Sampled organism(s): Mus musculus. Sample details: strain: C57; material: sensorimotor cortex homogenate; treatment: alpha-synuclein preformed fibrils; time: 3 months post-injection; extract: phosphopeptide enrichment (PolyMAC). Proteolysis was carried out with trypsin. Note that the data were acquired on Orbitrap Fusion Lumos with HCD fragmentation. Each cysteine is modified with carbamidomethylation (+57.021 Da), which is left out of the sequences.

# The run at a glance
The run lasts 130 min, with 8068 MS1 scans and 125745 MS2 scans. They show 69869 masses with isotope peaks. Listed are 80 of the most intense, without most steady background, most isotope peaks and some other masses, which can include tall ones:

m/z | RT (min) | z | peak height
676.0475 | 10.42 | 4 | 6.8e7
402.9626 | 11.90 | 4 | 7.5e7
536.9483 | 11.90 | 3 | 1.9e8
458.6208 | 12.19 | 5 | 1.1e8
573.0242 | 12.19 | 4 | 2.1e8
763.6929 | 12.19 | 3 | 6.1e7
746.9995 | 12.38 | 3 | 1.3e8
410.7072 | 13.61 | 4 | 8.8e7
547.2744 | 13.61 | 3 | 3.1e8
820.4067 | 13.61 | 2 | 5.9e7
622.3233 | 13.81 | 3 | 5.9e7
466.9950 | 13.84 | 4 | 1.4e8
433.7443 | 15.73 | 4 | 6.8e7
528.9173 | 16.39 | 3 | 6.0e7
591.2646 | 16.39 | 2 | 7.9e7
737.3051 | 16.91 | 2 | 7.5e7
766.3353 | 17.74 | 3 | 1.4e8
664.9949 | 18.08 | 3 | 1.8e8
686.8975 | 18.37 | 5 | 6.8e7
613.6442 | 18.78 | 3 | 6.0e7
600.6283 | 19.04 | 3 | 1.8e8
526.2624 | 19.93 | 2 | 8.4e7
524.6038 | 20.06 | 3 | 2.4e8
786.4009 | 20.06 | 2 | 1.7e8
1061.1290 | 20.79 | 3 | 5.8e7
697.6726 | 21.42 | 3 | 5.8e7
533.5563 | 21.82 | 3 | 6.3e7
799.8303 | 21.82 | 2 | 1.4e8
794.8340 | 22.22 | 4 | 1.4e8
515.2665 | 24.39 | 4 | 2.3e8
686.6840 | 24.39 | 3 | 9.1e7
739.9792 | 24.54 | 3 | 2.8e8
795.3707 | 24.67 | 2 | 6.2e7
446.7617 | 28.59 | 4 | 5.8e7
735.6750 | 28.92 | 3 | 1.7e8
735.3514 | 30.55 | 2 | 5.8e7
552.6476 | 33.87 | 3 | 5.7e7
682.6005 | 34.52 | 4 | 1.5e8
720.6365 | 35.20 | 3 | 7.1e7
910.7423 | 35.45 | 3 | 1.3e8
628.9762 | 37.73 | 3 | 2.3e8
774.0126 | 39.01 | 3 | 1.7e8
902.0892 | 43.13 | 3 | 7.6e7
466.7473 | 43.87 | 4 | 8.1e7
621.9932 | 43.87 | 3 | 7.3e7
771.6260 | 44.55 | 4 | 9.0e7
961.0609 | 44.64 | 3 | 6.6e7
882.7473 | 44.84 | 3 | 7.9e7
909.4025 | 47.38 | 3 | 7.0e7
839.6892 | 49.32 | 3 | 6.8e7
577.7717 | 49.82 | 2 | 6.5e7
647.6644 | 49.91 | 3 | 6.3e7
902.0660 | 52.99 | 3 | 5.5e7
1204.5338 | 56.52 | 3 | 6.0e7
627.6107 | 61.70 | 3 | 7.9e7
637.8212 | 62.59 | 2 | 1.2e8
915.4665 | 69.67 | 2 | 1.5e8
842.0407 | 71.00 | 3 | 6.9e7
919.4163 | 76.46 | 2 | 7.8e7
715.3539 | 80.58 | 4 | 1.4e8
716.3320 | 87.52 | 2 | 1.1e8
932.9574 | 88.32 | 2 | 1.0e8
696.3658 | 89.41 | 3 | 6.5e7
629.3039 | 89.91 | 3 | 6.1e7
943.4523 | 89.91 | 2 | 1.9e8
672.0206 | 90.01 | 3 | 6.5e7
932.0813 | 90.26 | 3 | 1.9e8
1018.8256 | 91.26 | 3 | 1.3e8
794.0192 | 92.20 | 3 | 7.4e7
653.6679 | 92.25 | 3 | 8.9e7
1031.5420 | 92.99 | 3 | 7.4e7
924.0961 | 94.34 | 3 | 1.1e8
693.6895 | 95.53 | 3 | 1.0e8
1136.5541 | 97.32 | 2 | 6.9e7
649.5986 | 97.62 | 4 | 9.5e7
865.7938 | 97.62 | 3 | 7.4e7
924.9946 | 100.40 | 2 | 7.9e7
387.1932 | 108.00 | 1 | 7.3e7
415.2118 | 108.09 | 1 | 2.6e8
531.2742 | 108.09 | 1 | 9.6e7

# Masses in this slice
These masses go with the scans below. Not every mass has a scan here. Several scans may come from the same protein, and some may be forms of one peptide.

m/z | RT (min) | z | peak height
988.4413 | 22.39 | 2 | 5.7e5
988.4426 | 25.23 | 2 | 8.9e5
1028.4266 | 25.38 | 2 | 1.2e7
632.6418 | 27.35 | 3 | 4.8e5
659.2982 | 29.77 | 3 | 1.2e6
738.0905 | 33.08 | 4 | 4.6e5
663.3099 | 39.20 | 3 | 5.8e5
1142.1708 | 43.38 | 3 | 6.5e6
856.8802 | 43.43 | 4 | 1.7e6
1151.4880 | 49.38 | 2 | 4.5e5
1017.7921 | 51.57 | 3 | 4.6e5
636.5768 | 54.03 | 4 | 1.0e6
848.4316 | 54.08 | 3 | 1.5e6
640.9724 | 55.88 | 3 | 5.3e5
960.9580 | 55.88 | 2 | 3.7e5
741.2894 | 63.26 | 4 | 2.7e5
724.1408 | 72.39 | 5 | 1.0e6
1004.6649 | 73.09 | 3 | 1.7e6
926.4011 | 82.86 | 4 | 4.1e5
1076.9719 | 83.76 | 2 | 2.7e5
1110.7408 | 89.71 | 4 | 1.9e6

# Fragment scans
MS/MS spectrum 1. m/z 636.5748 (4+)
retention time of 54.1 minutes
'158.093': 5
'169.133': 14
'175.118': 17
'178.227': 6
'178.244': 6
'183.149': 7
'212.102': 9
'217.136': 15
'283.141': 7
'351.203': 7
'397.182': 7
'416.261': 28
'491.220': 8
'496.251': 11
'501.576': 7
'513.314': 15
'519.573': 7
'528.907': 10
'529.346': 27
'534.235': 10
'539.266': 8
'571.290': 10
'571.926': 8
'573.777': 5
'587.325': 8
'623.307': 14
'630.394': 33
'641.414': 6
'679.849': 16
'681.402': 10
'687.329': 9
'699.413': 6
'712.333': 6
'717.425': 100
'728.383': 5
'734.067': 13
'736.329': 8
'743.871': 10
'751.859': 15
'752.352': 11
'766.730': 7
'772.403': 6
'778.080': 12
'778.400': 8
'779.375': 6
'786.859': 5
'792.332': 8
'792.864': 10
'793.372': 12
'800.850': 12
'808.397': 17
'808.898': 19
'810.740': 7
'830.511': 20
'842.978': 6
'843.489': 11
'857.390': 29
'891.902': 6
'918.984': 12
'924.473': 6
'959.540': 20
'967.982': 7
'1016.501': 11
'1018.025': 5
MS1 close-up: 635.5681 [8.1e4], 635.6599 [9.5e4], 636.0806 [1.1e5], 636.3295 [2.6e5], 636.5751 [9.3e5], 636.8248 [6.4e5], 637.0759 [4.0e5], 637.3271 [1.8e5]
Peak assignments: y(1) +R = 175.118, y(3) +QI = 416.261, y(4) +I = 529.346, y(5) +T = 630.394, y(6) +S = 717.425, y(7) +L = 830.511, y(8) +E = 959.540, y(16)^2+ = 924.473, y(17)^2+ +S = 967.982, y(22)^3+ = 810.740, b(15)^2+ = 792.864, b(15)^3+ = 528.907, b(16)^2+ +E = 857.390, b(16)^3+ = 571.926, y(1)-17 = 158.093, y(6)-18 = 699.413, y(17)-98^2+ = 918.984, b(14)-98^2+ = 679.849, b(15)-98^2+ = 743.871, b(16)-98^2+ = 808.397, a(2) = 183.149, internal-PN = 212.102, internal-PNA = 283.141, internal-PNAN = 397.182, internal-PNANV = 496.251, b(15)^2+ isotope = 793.372, b(16)-98^2+ isotope = 808.898
Top candidate: IPNANVSGSHRGS(ph)VQELSTIQIR (0.40); IPNANVSGS(ph)HRGSVQELSTIQIR (0.35); IPNANVS(ph)GSHRGSVQELSTIQIR (0.25)
From: A-type voltage-gated potassium channel KCND2 (Kcnd2, Q9Z0V2)

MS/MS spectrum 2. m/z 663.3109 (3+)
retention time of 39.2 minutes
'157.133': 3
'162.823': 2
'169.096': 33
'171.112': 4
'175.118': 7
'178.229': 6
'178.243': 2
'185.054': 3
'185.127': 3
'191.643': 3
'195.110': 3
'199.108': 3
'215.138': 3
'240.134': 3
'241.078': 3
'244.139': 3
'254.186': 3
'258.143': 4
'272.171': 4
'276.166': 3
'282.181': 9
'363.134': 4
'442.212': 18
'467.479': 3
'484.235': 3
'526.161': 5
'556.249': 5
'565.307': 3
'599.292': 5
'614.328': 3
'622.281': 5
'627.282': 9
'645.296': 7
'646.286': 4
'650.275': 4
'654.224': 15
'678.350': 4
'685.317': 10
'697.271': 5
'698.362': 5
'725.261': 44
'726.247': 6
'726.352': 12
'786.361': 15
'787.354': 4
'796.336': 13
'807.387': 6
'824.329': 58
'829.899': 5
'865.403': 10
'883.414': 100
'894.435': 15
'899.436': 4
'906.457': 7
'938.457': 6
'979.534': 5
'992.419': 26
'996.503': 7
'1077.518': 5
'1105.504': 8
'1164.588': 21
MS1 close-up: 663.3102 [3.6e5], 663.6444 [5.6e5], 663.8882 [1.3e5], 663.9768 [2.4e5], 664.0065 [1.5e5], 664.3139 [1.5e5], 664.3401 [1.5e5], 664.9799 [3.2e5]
Peak assignments: y(3)^2+ +YSK = 199.108, y(4) +S = 484.235, y(6) +SN = 685.317, y(7) +T = 786.361, y(8) +P = 883.414, y(8)^2+ = 442.212, y(9) +I = 996.503, y(11) +PA = 1164.588, b(2) +RS = 244.139, b(4) +S(ph)D = 526.161, b(5) +Q = 654.224, b(6) +A = 725.261, b(6)^2+ = 363.134, b(7) +V = 824.329, b(9) +PA = 992.419, b(10) +I = 1105.504, y(8)-18 = 865.403, b(5)-98 = 556.249, b(6)-98 = 627.282, b(7)-98 = 726.352, b(9)-98 = 894.435, b(15)-18^2+ = 787.354, a(6) = 697.271, a(7) = 796.336, internal-AI-28 = 157.133, internal-PA = 169.096, internal-AV = 171.112, internal-AI = 185.127, internal-PAI = 282.181, internal-PTSNSY = 650.275
Top candidate: RSS(ph)DQAVPAIPTSNSYSK (0.75); RS(ph)SDQAVPAIPTSNSYSK (0.20)
From: Serine/threonine-protein kinase MARK2 (Mark2, Q05512)

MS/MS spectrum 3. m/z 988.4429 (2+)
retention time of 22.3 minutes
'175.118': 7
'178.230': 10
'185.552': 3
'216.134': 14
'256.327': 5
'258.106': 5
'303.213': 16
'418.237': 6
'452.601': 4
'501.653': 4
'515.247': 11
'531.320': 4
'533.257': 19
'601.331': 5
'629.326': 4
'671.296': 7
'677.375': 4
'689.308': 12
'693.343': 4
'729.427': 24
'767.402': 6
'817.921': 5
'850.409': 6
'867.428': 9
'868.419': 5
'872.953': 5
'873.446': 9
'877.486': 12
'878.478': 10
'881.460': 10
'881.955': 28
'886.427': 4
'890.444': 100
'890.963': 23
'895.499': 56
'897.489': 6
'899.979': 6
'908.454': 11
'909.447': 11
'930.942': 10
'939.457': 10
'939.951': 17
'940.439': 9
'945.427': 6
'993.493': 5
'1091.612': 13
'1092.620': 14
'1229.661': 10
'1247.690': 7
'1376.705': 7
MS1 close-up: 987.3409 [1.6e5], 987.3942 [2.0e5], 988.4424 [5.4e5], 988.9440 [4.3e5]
Peak assignments: y(2) +RK = 303.213, y(3) +D = 418.237, y(4) +L = 531.320, y(6) +PT = 729.427, y(8) +PS(ph) = 993.493, b(5) = 533.257, y(8)-98 = 895.499, y(10)-98 = 1091.612, b(3)-18 = 258.106, b(5)-18 = 515.247, b(7)-98 = 689.308, parent-98^2+ = 939.457, parent-98^2+ isotope = 939.951, y(10)-98 isotope = 1092.620
Top candidate: TSSKESS(ph)PVPS(ph)PTLDRK (0.75); TSSKES(ph)SPVPS(ph)PTLDRK (0.10); other (0.15)
From: Spectrin beta chain, non-erythrocytic 1 (Sptbn1, Q62261)

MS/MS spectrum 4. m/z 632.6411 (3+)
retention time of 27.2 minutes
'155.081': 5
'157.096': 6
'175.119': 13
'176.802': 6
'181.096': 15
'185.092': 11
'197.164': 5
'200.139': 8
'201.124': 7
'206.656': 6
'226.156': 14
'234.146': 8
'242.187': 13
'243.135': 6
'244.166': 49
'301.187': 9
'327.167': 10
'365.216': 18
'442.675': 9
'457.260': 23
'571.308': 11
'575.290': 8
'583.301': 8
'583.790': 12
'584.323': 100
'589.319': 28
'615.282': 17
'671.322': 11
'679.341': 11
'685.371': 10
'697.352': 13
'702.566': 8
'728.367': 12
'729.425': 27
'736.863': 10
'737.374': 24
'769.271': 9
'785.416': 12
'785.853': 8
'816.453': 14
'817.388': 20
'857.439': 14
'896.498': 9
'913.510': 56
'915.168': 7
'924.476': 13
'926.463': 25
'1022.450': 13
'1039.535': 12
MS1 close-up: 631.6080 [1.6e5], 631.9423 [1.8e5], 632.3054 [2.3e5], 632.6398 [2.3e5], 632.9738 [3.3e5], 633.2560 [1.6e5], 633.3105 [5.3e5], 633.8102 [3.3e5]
Peak assignments: y(6) = 729.425, y(6)^2+ = 365.216, y(7) +S = 816.453, y(8) +P = 913.510, y(8)^2+ = 457.260, b(8)^2+ = 442.675, y(8)-17 = 896.498, b(7)-18 = 769.271, b(12)-98^2+ = 583.790
Top candidate: TSSKESS(ph)PVPSPTLDRK (0.25); T(ph)SSKESSPVPSPTLDRK (0.25); TS(ph)SKESSPVPSPTLDRK (0.20); TSS(ph)KESSPVPSPTLDRK (0.15); other (0.15)
From: Spectrin beta chain, non-erythrocytic 1 (Sptbn1, Q62261)

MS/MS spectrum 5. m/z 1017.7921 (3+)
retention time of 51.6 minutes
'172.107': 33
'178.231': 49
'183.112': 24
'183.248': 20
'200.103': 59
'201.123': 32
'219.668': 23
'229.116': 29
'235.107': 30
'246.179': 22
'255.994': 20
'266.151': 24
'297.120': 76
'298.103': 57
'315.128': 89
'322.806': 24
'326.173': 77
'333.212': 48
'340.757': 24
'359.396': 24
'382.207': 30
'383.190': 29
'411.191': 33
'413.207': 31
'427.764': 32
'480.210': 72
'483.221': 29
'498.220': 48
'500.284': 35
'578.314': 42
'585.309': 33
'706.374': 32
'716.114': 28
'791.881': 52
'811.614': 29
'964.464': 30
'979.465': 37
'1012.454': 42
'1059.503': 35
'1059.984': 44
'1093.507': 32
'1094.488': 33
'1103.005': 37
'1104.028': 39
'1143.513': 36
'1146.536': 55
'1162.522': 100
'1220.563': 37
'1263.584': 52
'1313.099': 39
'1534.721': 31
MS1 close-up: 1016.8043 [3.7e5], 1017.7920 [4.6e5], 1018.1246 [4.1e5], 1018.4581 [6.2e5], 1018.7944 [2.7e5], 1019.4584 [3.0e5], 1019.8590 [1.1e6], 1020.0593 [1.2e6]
Peak assignments: y(2) +VK = 246.179, y(3) +S = 333.212, y(6) +SSA = 578.314, y(7) +Q = 706.374, y(9) +EE = 964.464, y(10) +E = 1093.507, y(18)^2+ = 1059.984, b(2) +QA = 200.103, b(3) +D = 315.128, b(14) = 1534.721, y(11)-98 = 1162.522, y(19)-98^2+ = 1059.503, y(20)-98^2+ = 1103.005, y(21)-98^2+ = 1146.536, y(23)-98^2+ = 1263.584, b(3)-18 = 297.120, b(3)-17 = 298.103, b(4)-17 = 411.191, b(5)-17 = 498.220, b(11)-18 = 1143.513, a(2) = 172.107, internal-LS-18 = 183.112, internal-LS = 201.123, internal-DL = 229.116, internal-SF = 235.107, internal-PVE = 326.173, internal-KNEK = 500.284, internal-PVEMK = 585.309
Top candidate: QADLSFSSPVEMKNEKS(ph)EEEQSSASVK (0.85); QADLSFSS(ph)PVEMKNEKSEEEQSSASVK (0.10)
From: Heterogeneous nuclear ribonucleoproteins C1/C2 (Hnrnpc, Q9Z204)

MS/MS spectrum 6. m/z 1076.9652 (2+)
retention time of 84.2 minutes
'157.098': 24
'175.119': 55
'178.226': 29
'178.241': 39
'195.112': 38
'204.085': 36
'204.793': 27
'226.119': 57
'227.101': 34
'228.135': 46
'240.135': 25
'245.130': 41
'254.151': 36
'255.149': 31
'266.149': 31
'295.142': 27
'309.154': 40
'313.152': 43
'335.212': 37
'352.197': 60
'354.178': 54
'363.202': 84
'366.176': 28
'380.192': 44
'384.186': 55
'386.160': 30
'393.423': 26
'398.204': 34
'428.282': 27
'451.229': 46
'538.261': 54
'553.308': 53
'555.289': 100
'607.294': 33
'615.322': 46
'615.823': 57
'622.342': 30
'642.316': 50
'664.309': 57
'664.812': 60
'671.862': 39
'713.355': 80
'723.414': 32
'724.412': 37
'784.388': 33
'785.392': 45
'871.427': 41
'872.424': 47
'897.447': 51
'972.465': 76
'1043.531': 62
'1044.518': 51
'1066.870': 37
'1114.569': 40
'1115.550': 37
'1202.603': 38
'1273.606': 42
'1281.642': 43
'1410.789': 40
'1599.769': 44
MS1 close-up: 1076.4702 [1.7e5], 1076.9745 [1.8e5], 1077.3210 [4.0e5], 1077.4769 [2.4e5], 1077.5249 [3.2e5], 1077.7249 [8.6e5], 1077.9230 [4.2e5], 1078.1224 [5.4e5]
Peak assignments: nothing assigned
Top candidate: unassigned

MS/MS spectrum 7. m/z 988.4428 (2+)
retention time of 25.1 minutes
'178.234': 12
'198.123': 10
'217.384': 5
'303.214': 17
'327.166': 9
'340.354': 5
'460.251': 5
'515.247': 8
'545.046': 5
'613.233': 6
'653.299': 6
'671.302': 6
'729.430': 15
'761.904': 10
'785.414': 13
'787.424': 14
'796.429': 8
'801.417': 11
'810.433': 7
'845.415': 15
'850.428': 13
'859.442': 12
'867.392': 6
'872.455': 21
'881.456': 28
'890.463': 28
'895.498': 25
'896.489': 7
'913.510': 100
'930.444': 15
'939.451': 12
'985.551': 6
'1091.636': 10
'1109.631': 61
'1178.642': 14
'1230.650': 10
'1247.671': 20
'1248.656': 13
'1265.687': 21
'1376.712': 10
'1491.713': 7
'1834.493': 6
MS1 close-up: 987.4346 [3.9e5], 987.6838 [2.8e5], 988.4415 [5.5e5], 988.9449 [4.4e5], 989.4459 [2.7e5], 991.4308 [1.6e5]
Peak assignments: y(2) +RK = 303.214, y(6) = 729.430, y(8) +PS = 913.510, y(10) +PV = 1109.631, y(8)-18 = 895.498, y(8)-17 = 896.489, y(10)-18 = 1091.636, y(11)-98 = 1178.642, y(12)-98 = 1265.687, y(15)-98^2+ = 845.415, b(5)-98 = 515.247, parent-98^2+ = 939.451
Top candidate: TSS(ph)KESS(ph)PVPSPTLDRK (0.90); TS(ph)SKESS(ph)PVPSPTLDRK (0.05)
From: Spectrin beta chain, non-erythrocytic 1 (Sptbn1, Q62261)

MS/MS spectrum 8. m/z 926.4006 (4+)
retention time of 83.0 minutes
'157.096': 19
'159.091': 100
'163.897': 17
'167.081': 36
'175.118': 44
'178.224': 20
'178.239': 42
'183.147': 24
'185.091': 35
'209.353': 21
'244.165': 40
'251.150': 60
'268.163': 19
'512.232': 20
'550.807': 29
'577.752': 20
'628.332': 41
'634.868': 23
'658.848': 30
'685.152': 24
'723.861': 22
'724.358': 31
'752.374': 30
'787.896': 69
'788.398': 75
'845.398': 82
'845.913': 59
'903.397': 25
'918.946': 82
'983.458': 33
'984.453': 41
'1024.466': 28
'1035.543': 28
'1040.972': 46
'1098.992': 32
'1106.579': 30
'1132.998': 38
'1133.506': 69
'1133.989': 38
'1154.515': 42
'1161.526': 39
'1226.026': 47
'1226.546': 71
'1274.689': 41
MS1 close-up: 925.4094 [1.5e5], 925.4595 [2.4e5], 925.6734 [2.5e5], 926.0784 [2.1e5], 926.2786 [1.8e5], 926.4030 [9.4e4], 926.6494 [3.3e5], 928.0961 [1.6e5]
Peak assignments: y(1) +R = 175.118, y(10)^2+ = 550.807, y(12)^2+ +SE = 658.848, y(14)^2+ +EE = 787.896, y(15)^2+ +D = 845.398, y(16)^2+ +F = 918.946, y(17)^2+ +E = 983.458, y(18)^2+ +D = 1040.972, b(2) +LH = 251.150, b(6) = 724.358, b(9) +GGW = 1024.466, y(20)-98^2+ = 1132.998, y(21)-98^2+ = 1226.026, immonium W = 159.091, y(14)^2+ isotope = 788.398, y(20)-98^2+ isotope = 1133.506
Top candidate: LHKTEDGGWEWS(ph)DDEFDEESEEGRAAISQLR picked at isotope +1 (0.90)
From: Serine/threonine-protein kinase OSR1 (Oxsr1, Q6P9R2)

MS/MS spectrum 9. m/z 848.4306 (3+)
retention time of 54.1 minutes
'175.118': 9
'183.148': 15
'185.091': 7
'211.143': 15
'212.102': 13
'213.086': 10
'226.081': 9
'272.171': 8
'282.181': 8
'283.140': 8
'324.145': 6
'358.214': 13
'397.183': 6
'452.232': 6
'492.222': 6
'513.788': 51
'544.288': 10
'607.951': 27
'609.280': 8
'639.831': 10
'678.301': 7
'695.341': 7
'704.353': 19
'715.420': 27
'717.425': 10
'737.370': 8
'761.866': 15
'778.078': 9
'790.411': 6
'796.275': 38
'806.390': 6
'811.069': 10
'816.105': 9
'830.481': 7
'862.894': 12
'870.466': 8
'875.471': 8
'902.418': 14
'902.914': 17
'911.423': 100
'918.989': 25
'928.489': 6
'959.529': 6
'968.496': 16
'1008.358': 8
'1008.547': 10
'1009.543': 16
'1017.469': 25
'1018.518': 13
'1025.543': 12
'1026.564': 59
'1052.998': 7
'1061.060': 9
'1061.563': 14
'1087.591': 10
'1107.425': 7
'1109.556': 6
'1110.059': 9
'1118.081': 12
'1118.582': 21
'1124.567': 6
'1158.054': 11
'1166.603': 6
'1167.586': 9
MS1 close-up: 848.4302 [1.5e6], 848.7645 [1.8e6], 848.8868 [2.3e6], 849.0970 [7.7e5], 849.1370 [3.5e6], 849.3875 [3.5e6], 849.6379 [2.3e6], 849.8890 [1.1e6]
Peak assignments: y(1) +R = 175.118, y(6) = 717.425, y(9) +QEL = 1087.591, y(20)^2+ = 1110.059, b(2) +IP = 211.143, y(16)-98^2+ = 875.471, y(17)-98^2+ = 918.989, y(19)-98^2+ = 1025.543, y(20)-98^2+ = 1061.060, y(21)-98^2+ = 1118.081, y(21)-18^2+ = 1158.054, y(22)-98^2+ = 1166.603, a(2) = 183.148, y(20)-98^2+ isotope = 1061.563, y(21)-98^2+ isotope = 1118.582
Top candidate: IPNANVSGSHRGS(ph)VQELSTIQIR (0.50); IPNANVSGS(ph)HRGSVQELSTIQIR (0.25); IPNANVSGSHRGSVQELS(ph)TIQIR (0.05); other (0.20)
From: A-type voltage-gated potassium channel KCND2 (Kcnd2, Q9Z0V2)

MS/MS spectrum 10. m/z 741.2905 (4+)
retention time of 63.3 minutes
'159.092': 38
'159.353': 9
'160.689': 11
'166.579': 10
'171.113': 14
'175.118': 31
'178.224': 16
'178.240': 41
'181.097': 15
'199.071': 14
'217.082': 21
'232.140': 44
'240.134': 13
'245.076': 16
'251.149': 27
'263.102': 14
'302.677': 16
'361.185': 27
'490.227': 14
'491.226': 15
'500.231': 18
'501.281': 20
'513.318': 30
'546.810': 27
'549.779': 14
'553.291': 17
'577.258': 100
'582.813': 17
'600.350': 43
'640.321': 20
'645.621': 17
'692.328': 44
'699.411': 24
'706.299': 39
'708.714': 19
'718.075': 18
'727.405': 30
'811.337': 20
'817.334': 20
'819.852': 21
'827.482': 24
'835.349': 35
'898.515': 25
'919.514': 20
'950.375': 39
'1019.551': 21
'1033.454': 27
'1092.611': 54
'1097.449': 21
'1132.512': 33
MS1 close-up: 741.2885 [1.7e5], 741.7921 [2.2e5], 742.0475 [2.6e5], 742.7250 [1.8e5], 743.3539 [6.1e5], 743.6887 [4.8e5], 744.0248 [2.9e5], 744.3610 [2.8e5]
Peak assignments: y(1) +R = 175.118, y(2) +G = 232.140, y(3) +E = 361.185, y(3)^2+ = 181.097, y(4) +E = 490.227, y(5) +S = 577.258, y(6) +E = 706.299, y(7) +E = 835.349, y(8) +D = 950.375, y(9) +F = 1097.449, b(2) +LH = 251.149, y(7)-18 = 817.334, b(14)-98^2+ = 819.852, immonium W = 159.092
Top candidate: LHKTEDGGWEWS(ph)DDEFDEESEEGR (0.50); LHKT(ph)EDGGWEWSDDEFDEESEEGR (0.40)
From: Serine/threonine-protein kinase OSR1 (Oxsr1, Q6P9R2)

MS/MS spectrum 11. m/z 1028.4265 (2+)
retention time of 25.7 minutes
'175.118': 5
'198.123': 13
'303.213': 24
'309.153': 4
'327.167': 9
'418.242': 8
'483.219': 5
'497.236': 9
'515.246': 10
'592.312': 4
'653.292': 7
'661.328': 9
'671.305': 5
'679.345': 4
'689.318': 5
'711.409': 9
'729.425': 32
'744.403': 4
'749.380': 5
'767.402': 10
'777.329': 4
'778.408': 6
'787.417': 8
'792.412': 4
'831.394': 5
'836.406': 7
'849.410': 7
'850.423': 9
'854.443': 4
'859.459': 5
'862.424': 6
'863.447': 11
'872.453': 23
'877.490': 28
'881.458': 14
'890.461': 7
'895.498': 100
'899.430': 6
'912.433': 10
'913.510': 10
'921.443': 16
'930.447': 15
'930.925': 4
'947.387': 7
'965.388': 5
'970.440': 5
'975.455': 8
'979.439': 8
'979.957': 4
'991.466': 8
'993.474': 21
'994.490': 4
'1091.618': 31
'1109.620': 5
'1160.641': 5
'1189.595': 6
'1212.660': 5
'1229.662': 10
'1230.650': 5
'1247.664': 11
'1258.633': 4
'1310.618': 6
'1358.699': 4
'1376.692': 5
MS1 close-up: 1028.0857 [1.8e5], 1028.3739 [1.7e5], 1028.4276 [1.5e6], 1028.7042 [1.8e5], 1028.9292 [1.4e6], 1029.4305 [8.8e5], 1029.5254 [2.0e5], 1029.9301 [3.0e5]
Peak assignments: y(2) +RK = 303.213, y(3) +D = 418.242, y(6) +PTL = 729.425, y(8) +PS(ph) = 993.474, y(8)^2+ = 497.236, y(10) +PV = 1189.595, y(6)-18 = 711.409, y(8)-98 = 895.498, y(8)-18 = 975.455, y(10)-98 = 1091.618, b(5)-98 = 515.246, b(9)-98 = 965.388, parent-98^2+ = 979.439
Top candidate: T(ph)SSKESS(ph)PVPS(ph)PTLDRK (0.30); TS(ph)SKESS(ph)PVPS(ph)PTLDRK (0.20); TSS(ph)KESS(ph)PVPS(ph)PTLDRK (0.20); TSSKES(ph)S(ph)PVPS(ph)PTLDRK (0.10); other (0.20)
From: Spectrin beta chain, non-erythrocytic 1 (Sptbn1, Q62261), if the peptide is right

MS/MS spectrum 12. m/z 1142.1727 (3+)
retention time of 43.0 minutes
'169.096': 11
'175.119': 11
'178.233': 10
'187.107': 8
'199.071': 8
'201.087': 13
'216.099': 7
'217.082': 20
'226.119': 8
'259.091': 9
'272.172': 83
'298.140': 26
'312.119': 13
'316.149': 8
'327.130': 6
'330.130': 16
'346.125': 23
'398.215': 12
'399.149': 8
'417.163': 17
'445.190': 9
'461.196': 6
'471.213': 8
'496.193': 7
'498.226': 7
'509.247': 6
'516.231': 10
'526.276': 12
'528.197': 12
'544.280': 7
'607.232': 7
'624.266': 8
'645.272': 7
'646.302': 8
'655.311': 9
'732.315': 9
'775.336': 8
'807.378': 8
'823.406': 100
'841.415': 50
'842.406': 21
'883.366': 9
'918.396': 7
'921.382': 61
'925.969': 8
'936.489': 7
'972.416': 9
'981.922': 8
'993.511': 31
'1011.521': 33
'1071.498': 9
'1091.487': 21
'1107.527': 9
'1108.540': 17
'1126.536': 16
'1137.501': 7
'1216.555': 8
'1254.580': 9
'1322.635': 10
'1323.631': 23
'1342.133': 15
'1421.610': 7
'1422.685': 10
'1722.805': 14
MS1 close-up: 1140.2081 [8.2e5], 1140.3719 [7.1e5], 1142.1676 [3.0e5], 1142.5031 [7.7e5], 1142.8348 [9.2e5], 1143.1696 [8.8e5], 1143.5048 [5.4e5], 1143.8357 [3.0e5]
Peak assignments: y(1) +R = 175.119, y(2) +P = 272.172, y(4) +GS(ph) = 496.193, y(8) = 921.382, y(8)^2+ = 461.196, y(10) +GL = 1091.487, b(2) +VS = 187.107, b(3) +E = 316.149, b(4) +E = 445.190, b(5) +A = 516.231, b(6) +E = 645.272, y(4)-98 = 398.215, y(5)-98 = 526.276, y(6)-98 = 655.311, y(8)-98 = 823.406, y(9)-98 = 936.489, y(10)-98 = 993.511, y(13)-98 = 1322.635, b(2)-18 = 169.096, b(3)-18 = 298.140, internal-SE-18 = 199.071, internal-EA = 201.087, internal-SQ = 216.099, internal-SE = 217.082, internal-EE = 259.091, internal-EEA-18 = 312.119, internal-EEA = 330.130, internal-SEE = 346.125, internal-SEEA = 417.163
Top candidate: VSEEAESQQWDTSKGDQVSQNGLPAEQGS(ph)PR (0.99)
From: Spectrin beta chain, non-erythrocytic 1 (Sptbn1, Q62261)

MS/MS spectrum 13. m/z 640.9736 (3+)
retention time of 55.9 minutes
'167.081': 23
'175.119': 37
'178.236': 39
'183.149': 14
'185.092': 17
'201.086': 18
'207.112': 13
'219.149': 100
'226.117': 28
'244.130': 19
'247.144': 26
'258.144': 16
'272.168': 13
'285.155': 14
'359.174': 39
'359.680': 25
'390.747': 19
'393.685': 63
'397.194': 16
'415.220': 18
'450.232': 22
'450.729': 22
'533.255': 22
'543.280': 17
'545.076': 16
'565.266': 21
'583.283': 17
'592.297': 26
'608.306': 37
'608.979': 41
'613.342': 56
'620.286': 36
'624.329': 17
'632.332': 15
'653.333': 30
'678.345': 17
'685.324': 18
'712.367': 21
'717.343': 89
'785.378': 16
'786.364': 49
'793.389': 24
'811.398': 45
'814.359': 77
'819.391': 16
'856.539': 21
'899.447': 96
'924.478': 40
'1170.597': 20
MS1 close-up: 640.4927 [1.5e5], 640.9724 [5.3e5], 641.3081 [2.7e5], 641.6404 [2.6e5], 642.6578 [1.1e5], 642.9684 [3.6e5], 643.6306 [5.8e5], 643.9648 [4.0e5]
Peak assignments: y(4) = 533.255, y(5) +S = 620.286, y(6) +P = 717.343, y(6)^2+ = 359.174, b(2) +FV = 247.144, b(5) +DKY = 653.333, b(7) +SA = 811.398, b(8) +L = 924.478, y(2)-18 = 258.144, y(7)-98 = 786.364, y(7)-98^2+ = 393.685, y(8)-98 = 899.447, y(8)-98^2+ = 450.232, y(11)-98 = 1170.597, b(7)-18 = 793.389, b(7)-18^2+ = 397.194, a(2) = 219.149, parent-98^3+ = 608.306, internal-PS-18 = 167.081, internal-PS = 185.092, internal-DK = 244.130, y(8)-98^2+ isotope = 450.729
Top candidate: FVDKYSALLS(ph)PSEQEK (0.99)
From: Arf-GAP with coiled-coil, ANK repeat and PH domain-containing protein 2 (Acap2, Q6ZQK5)

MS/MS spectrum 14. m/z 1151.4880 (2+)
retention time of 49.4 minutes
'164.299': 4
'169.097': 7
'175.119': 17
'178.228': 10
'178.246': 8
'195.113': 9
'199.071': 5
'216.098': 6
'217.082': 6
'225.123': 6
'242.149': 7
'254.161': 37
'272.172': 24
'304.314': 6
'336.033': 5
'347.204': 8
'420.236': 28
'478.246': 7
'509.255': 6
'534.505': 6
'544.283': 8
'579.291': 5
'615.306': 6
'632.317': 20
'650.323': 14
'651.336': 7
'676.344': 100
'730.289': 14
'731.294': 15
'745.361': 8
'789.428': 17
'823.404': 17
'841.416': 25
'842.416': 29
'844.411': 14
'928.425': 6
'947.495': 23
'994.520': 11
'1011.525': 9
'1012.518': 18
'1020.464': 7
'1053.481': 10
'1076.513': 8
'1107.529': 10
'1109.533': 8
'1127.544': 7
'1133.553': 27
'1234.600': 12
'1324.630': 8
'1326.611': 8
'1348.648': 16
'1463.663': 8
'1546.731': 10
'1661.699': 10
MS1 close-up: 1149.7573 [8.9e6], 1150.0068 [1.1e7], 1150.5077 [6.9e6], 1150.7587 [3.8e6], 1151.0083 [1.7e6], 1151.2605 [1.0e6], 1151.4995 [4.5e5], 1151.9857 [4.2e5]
Peak assignments: y(1) +R = 175.119, y(3) +TA = 347.204, y(4) +M = 478.246, y(5) +T = 579.291, y(6) +P = 676.344, y(7) +L = 789.428, y(9) +SA = 947.495, y(11) +GE = 1133.553, y(12) +T = 1234.600, y(13) +N = 1348.648, y(14) +D = 1463.663, b(2) +LQ = 242.149, b(2)-17 = 225.123
Top candidate: LQDDADT(ph)DNTGESALPTMTAR (0.90)
From: A-type voltage-gated potassium channel KCND2 (Kcnd2, Q9Z0V2)

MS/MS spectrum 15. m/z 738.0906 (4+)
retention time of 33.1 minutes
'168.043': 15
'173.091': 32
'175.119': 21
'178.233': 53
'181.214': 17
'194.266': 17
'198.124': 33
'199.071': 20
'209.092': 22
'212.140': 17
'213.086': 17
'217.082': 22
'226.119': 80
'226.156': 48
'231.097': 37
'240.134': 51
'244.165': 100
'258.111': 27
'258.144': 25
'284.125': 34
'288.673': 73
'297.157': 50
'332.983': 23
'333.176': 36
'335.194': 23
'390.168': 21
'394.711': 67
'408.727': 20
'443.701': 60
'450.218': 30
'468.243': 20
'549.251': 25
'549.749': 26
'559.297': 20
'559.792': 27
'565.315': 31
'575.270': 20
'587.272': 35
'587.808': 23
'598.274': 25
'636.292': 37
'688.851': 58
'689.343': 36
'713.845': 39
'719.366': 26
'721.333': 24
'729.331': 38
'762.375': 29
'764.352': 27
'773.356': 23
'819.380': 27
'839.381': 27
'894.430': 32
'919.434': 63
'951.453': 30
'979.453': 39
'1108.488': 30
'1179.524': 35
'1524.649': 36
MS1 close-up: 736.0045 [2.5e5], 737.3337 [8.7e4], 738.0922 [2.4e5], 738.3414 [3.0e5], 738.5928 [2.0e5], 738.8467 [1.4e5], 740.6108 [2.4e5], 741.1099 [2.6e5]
Peak assignments: y(3) +TSK = 335.194, y(4) +D = 450.218, y(5) +W = 636.292, y(6) +Q = 764.352, y(8) +SQ = 979.453, y(9) +E = 1108.488, y(10) +A = 1179.524, y(13) +SEE = 1524.649, b(7)^2+ = 443.701, b(9)^2+ +PN = 549.251, b(19)^3+ = 729.331, b(5)-98^2+ = 288.673, b(7)-98^2+ = 394.711, b(9)^2+ isotope = 549.749
Top candidate: RRPPS(ph)PDPNTKVSEEAESQQWDTSK (0.90)
From: Spectrin beta chain, non-erythrocytic 1 (Sptbn1, Q62261)

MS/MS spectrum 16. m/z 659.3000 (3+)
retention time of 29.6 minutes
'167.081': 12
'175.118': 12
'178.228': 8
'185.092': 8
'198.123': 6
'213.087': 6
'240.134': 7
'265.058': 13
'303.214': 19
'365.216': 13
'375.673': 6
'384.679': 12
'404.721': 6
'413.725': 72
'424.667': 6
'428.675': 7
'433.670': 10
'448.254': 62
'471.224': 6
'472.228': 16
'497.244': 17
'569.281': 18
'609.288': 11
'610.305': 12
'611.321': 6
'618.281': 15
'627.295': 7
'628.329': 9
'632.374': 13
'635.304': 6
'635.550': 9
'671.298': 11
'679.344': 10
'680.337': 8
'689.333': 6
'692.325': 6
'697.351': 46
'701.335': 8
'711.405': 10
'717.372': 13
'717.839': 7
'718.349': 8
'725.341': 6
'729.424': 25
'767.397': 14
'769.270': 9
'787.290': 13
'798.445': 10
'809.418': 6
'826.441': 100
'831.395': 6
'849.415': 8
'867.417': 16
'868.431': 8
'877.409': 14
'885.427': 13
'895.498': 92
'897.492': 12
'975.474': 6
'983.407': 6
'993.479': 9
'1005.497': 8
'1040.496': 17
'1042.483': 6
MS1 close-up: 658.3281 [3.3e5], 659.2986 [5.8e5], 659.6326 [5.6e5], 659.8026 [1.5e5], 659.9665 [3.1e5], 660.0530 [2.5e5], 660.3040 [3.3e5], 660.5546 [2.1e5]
Peak assignments: y(2) +RK = 303.214, y(5) +TLD = 632.374, y(6) +P = 729.424, y(6)^2+ = 365.216, y(8) +PS(ph) = 993.479, y(8)^2+ = 497.244, b(7) = 787.290, b(9) +PV = 983.407, y(7)-98 = 798.445, y(8)-98 = 895.498, y(8)-18 = 975.474, y(8)-98^2+ = 448.254, b(7)-18 = 769.270, b(8)-18^2+ = 433.670, b(9)-98 = 885.427
Top candidate: TSSKESS(ph)PVPS(ph)PTLDRK (0.25); T(ph)SSKESSPVPS(ph)PTLDRK (0.25); TS(ph)SKESSPVPS(ph)PTLDRK (0.15); TSS(ph)KESSPVPS(ph)PTLDRK (0.15); other (0.20)
From: Spectrin beta chain, non-erythrocytic 1 (Sptbn1, Q62261), if the peptide is right

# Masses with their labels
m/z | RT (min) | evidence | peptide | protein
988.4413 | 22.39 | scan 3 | TSSKESS(ph)PVPS(ph)PTLDRK (site uncertain) | Sptbn1
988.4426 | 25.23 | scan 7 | TSS(ph)KESS(ph)PVPSPTLDRK (site uncertain) | Sptbn1
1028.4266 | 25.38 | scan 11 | T(ph)SSKESS(ph)PVPS(ph)PTLDRK (only a guess) | Sptbn1, if the peptide is right
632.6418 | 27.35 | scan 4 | TSSKESS(ph)PVPSPTLDRK (site uncertain) | Sptbn1
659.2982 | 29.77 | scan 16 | TSSKESS(ph)PVPS(ph)PTLDRK (only a guess) | Sptbn1, if the peptide is right
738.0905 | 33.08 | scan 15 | RRPPS(ph)PDPNTKVSEEAESQQWDTSK | Sptbn1
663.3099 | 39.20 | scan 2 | RSS(ph)DQAVPAIPTSNSYSK (site uncertain) | Mark2
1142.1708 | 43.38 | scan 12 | VSEEAESQQWDTSKGDQVSQNGLPAEQGS(ph)PR | Sptbn1
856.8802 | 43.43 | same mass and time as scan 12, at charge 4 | VSEEAESQQWDTSKGDQVSQNGLPAEQGS(ph)PR | Sptbn1
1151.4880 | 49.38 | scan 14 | LQDDADT(ph)DNTGESALPTMTAR | Kcnd2
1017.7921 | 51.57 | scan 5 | QADLSFSSPVEMKNEKS(ph)EEEQSSASVK (site uncertain) | Hnrnpc
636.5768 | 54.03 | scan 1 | IPNANVSGSHRGS(ph)VQELSTIQIR (site uncertain) | Kcnd2
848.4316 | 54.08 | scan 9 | IPNANVSGSHRGS(ph)VQELSTIQIR (site uncertain) | Kcnd2
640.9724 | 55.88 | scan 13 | FVDKYSALLS(ph)PSEQEK | Acap2
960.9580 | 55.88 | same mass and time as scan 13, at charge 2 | FVDKYSALLS(ph)PSEQEK | Acap2
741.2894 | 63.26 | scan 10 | LHKTEDGGWEWS(ph)DDEFDEESEEGR (site uncertain) | Oxsr1
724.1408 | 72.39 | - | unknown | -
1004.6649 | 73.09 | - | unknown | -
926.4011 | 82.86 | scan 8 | LHKTEDGGWEWS(ph)DDEFDEESEEGRAAISQLR picked at isotope +1 | Oxsr1
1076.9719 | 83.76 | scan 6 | unknown | -
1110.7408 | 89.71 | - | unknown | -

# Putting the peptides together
- Scans 1, 9 and 14: 2 peptides of A-type voltage-gated potassium channel KCND2 (Kcnd2, Q9Z0V2). These scans cover residues 148-168 and 540-562 of its 630 residues.
- Scans 3, 4, 7, 12 and 15: 3 peptides of Spectrin beta chain, non-erythrocytic 1 (Sptbn1, Q62261). These scans cover residues 2098-2139 and 2158-2174 of its 2363 residues. Scans 11 and 16 may belong here too.
- Scans 8 and 10: 2 peptides of Serine/threonine-protein kinase OSR1 (Oxsr1, Q6P9R2). These scans cover residues 328-358 of its 527 residues.